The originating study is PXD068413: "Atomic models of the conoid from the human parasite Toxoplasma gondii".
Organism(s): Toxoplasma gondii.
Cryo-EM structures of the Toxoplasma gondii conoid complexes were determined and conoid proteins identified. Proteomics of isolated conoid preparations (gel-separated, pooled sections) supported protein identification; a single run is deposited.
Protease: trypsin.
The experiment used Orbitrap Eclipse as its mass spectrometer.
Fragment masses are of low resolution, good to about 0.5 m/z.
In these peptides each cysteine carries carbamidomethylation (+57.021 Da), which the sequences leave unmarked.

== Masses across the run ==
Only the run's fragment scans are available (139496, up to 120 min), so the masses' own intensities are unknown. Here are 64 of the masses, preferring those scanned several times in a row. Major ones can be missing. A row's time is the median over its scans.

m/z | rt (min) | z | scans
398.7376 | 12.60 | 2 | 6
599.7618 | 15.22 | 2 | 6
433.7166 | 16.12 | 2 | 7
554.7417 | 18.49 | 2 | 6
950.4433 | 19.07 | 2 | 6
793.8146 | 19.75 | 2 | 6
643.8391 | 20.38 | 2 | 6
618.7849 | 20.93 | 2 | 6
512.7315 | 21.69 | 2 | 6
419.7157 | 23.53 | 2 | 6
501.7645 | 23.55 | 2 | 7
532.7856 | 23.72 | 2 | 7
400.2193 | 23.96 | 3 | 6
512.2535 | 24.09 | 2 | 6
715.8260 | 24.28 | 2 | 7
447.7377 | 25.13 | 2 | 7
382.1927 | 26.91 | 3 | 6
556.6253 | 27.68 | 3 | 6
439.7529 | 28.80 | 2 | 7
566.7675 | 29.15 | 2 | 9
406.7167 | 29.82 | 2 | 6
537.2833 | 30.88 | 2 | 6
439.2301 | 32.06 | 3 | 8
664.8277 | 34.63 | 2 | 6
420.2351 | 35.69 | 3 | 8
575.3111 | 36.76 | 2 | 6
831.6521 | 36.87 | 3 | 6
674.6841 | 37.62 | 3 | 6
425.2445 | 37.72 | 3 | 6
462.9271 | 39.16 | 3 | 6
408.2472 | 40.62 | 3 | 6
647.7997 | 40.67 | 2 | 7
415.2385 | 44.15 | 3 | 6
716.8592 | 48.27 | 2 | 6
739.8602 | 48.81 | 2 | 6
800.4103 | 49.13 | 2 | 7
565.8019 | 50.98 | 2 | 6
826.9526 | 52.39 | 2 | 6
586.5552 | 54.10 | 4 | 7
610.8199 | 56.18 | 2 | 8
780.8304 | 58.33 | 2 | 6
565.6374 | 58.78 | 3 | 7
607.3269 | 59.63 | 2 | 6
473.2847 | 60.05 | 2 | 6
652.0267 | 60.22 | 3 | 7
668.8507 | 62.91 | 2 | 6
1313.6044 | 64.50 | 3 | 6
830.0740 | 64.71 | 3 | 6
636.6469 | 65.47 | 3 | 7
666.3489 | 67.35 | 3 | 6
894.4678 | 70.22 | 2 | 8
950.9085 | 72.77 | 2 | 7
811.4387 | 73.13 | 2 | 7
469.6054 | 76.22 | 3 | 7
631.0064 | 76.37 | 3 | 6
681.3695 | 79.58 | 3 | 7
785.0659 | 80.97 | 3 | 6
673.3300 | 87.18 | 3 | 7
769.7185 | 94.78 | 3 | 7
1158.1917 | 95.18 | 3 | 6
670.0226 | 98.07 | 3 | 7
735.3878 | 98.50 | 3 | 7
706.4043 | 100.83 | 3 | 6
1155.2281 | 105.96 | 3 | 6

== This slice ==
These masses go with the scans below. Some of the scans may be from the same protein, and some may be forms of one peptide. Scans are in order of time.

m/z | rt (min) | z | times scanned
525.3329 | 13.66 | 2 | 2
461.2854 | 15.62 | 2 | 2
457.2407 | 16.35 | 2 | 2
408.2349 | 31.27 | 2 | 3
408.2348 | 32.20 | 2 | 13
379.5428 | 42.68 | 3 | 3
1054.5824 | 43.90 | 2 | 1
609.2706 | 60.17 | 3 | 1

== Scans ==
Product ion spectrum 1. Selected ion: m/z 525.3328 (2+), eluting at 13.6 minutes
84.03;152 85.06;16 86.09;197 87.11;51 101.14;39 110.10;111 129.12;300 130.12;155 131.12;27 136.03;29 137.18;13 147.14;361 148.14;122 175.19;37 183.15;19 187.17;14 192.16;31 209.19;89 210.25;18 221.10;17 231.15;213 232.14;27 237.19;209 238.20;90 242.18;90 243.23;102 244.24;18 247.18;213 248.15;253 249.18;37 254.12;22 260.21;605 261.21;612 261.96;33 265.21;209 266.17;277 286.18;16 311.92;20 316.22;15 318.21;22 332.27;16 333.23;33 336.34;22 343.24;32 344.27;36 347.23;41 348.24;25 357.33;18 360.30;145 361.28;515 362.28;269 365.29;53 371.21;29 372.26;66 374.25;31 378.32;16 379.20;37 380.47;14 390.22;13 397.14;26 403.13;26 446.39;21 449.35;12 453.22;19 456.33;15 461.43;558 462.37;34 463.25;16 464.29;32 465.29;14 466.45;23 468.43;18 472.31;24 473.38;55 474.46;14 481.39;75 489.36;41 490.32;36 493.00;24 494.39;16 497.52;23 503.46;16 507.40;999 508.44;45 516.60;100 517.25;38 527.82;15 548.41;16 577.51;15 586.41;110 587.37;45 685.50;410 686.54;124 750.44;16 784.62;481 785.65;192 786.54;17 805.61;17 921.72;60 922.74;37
Ion assignments: 175.19 (y1 +R), 374.25 (y3 +AQ), 473.38 (y4 +V), 237.19 (y4 2+), 586.41 (y5 +L), 685.50 (y6 +V), 784.62 (y7 +V), 921.72 (y8 +H), 461.43 (y8 2+), 266.17 (b2 +KH), 365.29 (b3 +V), 464.29 (b4 +V), 248.15 (b2-H2O), 347.23 (b3-H2O), 446.39 (b4-H2O), 101.14 (a1), 516.60 (parent-H2O 2+), 86.09 (Imm-L/I), 110.10 (Imm-H), 474.46 (y4 M+1), 587.37 (y5 M+1), 686.54 (y6 M+1), 785.65 (y7 M+1), 922.74 (y8 M+1)
ID: KHVVLVAQR
Estimated confidence: firm, 99%

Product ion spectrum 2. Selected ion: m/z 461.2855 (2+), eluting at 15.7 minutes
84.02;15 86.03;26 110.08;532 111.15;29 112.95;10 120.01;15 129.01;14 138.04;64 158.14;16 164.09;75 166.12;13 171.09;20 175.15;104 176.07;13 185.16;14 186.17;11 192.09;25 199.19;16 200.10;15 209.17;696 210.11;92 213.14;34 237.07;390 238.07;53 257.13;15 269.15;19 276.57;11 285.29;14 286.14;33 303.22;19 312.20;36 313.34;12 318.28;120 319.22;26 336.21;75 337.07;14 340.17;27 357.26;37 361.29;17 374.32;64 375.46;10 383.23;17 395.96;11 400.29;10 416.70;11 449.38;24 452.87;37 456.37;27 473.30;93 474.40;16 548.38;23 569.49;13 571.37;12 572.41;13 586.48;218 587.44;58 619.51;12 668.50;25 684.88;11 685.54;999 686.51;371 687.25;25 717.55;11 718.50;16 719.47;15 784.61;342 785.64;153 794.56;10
Compared with scan 1, this peptide measures about 128.09 Da lighter. The peaks in common include scan 1's y1, y3, y4, y5, y6 and y7. Shifted by that mass: that scan's b4 to 336.21 (b3 here).
Ion assignments: 175.15 (y1 +R), 374.32 (y3 +AQ), 473.30 (y4 +V), 586.48 (y5 +L), 685.54 (y6 +V), 784.61 (y7 +V), 336.21 (b3 +HVV), 449.38 (b4 +L), 548.38 (b5 +V), 286.14 (y2-NH3), 357.26 (y3-NH3), 456.37 (y4-NH3), 668.50 (y6-NH3), 318.28 (b3-H2O), 209.17 (a2), 237.07 (b2 or y4 2+), 86.03 (Imm-L/I), 375.46 (y3 M+1), 474.40 (y4 M+1), 587.44 (y5 M+1), 686.51 (y6 M+1), 785.64 (y7 M+1)
ID: HVVLVAQR
Estimated confidence: firm, 99%

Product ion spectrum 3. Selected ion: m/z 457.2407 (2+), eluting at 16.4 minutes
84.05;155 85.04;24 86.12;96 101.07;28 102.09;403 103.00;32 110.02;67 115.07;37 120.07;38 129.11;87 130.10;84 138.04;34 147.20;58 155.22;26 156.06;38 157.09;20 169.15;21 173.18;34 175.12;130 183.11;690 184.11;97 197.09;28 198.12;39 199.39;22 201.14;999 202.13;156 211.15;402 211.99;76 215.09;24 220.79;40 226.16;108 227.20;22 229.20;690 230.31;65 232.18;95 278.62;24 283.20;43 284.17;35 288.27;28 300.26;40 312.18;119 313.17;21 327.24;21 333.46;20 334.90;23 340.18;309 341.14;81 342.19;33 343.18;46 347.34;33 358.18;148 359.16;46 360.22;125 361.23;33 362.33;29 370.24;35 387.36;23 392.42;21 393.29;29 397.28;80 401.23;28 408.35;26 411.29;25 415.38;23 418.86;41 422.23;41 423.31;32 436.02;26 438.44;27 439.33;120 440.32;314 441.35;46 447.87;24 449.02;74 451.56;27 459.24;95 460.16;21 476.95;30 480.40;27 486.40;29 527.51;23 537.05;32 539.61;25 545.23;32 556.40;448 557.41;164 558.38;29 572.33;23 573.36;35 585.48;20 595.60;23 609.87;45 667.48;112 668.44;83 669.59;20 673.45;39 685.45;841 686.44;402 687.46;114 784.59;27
Ion assignments: 175.12 (y1 +R), 232.18 (y2 +G), 360.22 (y3 +Q), 556.40 (y5 +VP), 685.45 (y6 +E), 229.20 (b2 +EV), 358.18 (b3 +E), 667.48 (y6-H2O), 211.15 (b2-H2O), 340.18 (b3-H2O), 102.09 (a1), 201.14 (a2), 359.16 (b3 M+1), 361.23 (y3 M+1), 557.41 (y5 M+1), 686.44 (y6 M+1)
ID: EVEVPQGR
Estimated confidence: firm, 99%

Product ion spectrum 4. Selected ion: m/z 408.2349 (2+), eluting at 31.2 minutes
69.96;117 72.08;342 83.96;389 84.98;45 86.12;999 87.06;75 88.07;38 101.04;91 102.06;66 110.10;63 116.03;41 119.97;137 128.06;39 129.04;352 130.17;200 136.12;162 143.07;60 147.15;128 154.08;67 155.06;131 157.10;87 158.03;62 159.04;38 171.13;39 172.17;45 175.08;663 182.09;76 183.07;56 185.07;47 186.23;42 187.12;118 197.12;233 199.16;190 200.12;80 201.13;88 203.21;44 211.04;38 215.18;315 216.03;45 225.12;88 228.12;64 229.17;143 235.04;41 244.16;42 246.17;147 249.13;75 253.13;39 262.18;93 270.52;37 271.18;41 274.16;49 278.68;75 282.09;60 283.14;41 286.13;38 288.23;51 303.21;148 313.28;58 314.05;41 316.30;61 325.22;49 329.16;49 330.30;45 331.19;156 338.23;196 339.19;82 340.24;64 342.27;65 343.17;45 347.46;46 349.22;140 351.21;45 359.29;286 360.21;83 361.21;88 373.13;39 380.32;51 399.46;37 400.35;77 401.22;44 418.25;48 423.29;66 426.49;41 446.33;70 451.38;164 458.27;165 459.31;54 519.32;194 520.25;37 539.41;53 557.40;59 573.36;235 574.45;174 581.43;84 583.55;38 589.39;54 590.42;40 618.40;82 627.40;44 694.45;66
Ion assignments: 175.08 (y1 +R), 246.17 (y2 +A), 359.29 (y3 +I), 458.27 (y4 +V), 573.36 (y5 +D), 157.10 (y1-H2O), 228.12 (y2-H2O), 229.17 (y2-NH3), 342.27 (y3-NH3), 225.12 (b2-H2O), 215.18 (a2), 72.08 (Imm-V), 86.12 (Imm-L/I), 360.21 (y3 M+1), 459.31 (y4 M+1)
ID: ELDVIAR
Estimated confidence: good, 85%

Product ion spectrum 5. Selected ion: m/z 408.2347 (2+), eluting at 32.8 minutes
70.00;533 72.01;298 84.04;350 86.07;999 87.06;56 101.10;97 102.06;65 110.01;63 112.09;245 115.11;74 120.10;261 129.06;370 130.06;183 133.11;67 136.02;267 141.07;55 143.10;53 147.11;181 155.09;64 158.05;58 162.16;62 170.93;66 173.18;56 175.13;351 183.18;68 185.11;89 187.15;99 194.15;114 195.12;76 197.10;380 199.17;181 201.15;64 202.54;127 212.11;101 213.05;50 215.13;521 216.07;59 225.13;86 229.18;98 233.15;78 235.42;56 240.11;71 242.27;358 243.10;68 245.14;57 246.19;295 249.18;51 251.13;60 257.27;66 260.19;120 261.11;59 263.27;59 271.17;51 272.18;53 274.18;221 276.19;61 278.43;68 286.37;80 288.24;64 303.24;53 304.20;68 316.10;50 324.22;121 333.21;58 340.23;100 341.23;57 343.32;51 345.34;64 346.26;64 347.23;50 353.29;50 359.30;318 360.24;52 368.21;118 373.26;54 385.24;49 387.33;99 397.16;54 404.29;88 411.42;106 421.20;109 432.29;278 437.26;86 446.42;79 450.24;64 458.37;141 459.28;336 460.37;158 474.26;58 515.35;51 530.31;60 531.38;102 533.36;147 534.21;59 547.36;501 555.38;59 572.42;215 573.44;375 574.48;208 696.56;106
Same precursor as scan 4, but 2 min later. Shared peaks include scan 4's y1, y2, y3, y4 and y5.
Ion assignments: 175.13 (y1 +R), 246.19 (y2 +A), 359.30 (y3 +I), 458.37 (y4 +V), 573.44 (y5 +D), 229.18 (y2-NH3), 555.38 (y5-H2O), 225.13 (b2-H2O), 340.23 (b3-H2O), 215.13 (a2), 72.01 (Imm-V), 86.07 (Imm-L/I), 360.24 (y3 M+1)
ID: ELDVIAR
Estimated confidence: good, 90%

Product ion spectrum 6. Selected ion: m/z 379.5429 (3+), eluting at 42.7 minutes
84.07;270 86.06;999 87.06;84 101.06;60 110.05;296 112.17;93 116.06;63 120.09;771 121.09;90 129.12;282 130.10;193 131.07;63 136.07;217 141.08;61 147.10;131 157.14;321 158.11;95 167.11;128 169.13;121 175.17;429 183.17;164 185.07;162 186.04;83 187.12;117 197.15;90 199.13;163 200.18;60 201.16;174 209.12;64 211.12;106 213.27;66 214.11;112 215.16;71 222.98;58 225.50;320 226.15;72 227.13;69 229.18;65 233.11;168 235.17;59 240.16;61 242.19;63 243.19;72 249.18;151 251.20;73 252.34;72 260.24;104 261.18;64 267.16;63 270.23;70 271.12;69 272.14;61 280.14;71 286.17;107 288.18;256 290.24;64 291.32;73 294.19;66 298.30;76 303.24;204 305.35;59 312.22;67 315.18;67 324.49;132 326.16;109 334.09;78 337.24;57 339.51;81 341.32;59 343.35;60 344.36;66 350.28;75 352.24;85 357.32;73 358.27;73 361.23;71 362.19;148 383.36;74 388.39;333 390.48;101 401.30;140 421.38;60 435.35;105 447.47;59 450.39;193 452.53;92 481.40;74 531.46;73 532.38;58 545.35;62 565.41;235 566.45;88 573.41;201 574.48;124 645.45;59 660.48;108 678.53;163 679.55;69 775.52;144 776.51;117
Ion assignments: 175.17 (y1 +R), 303.24 (y2 +K), 450.39 (y3 +F), 565.41 (y4 +D), 678.53 (y5 +L), 775.52 (y6 +P), 388.39 (y6 2+), 249.18 (b2 +TM[+15.9949]), 362.19 (b3 +L), 157.14 (y1-H2O), 86.06 (Imm-L/I), 120.09 (Imm-F), 566.45 (y4 M+1), 679.55 (y5 M+1)
ID: TM[+15.9949]LPLDFKR
Estimated confidence: firm, 98%

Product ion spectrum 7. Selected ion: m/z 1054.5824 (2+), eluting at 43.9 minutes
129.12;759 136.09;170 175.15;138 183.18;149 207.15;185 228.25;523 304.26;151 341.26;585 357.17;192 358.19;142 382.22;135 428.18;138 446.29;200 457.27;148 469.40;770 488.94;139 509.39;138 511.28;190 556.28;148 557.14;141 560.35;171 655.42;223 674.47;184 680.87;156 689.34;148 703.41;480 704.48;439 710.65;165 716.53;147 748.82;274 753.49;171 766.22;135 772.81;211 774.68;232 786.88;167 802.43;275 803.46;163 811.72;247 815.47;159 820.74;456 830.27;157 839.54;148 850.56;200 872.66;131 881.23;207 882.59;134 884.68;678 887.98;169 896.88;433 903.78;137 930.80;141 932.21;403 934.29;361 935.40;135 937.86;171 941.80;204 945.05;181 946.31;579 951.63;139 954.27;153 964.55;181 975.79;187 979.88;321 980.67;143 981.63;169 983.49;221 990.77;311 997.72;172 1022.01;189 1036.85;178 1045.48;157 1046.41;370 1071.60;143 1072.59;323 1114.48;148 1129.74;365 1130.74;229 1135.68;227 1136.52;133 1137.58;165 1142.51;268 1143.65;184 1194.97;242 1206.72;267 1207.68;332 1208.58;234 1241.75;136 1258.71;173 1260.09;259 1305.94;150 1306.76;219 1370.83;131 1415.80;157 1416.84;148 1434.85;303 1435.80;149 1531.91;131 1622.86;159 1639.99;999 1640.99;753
Ion assignments: 446.29 (y4), 560.35 (y5 +N), 689.34 (y6 +E), 802.43 (y7 +I), 1129.74 (y10 +PTE), 1258.71 (y11 +E), 1639.99 (y15), 820.74 (y15 2+), 884.68 (y16 2+ +K), 934.29 (y17 2+ +V), 990.77 (y18 2+ +I), 341.26 (b3 +KIV), 469.40 (b4 +K), 850.56 (b8), 979.88 (b9 +E), 1306.76 (b12 +PTE), 896.88 (b16 2+), 946.31 (b17 2+ +V), 129.12 (y1-H2O), 1622.86 (y15-NH3), 1531.91 (b14-NH3), 803.46 (y7 M+1), 1130.74 (y10 M+1), 1640.99 (y15 M+1)
ID: KIVKPQGVEPTEIENEVAK
Estimated confidence: firm, 99%

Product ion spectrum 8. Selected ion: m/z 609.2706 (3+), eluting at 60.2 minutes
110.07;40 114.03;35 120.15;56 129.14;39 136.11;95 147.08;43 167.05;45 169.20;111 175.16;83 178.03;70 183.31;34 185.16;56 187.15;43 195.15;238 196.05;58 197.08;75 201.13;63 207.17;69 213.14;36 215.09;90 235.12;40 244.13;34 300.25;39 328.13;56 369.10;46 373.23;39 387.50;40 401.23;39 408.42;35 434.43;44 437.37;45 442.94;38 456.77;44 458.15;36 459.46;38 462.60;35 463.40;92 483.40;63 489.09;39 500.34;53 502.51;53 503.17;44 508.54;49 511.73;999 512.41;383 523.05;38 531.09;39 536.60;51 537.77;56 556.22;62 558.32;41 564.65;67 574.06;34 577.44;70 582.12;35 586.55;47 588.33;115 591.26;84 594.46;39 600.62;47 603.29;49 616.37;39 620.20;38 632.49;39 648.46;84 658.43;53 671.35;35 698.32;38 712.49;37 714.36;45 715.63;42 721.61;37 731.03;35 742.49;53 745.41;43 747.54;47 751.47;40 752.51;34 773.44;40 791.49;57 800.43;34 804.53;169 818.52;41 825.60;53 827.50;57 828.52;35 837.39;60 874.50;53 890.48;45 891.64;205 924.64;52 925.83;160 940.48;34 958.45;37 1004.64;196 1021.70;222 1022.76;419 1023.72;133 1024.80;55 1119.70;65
Ion assignments: no assignments
ID: unidentified

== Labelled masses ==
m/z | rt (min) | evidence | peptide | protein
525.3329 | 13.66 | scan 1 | KHVVLVAQR | RPS7
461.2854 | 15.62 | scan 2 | HVVLVAQR | RPS7
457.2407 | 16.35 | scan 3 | EVEVPQGR | RPS7
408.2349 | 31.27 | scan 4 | ELDVIAR | RPS19
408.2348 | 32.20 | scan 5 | ELDVIAR | RPS19
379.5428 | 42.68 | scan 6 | TM[+15.9949]LPLDFKR | RPS7
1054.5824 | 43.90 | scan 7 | KIVKPQGVEPTEIENEVAK | RPS7
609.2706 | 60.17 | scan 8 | unassigned | -

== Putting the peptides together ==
- Scans 1, 2, 3, 6 and 7: 5 peptides of 40S ribosomal protein S7 (RPS7, A0A125YZ19). These scans cover residues 7-25, 52-59 and 93-110 of its 196 residues.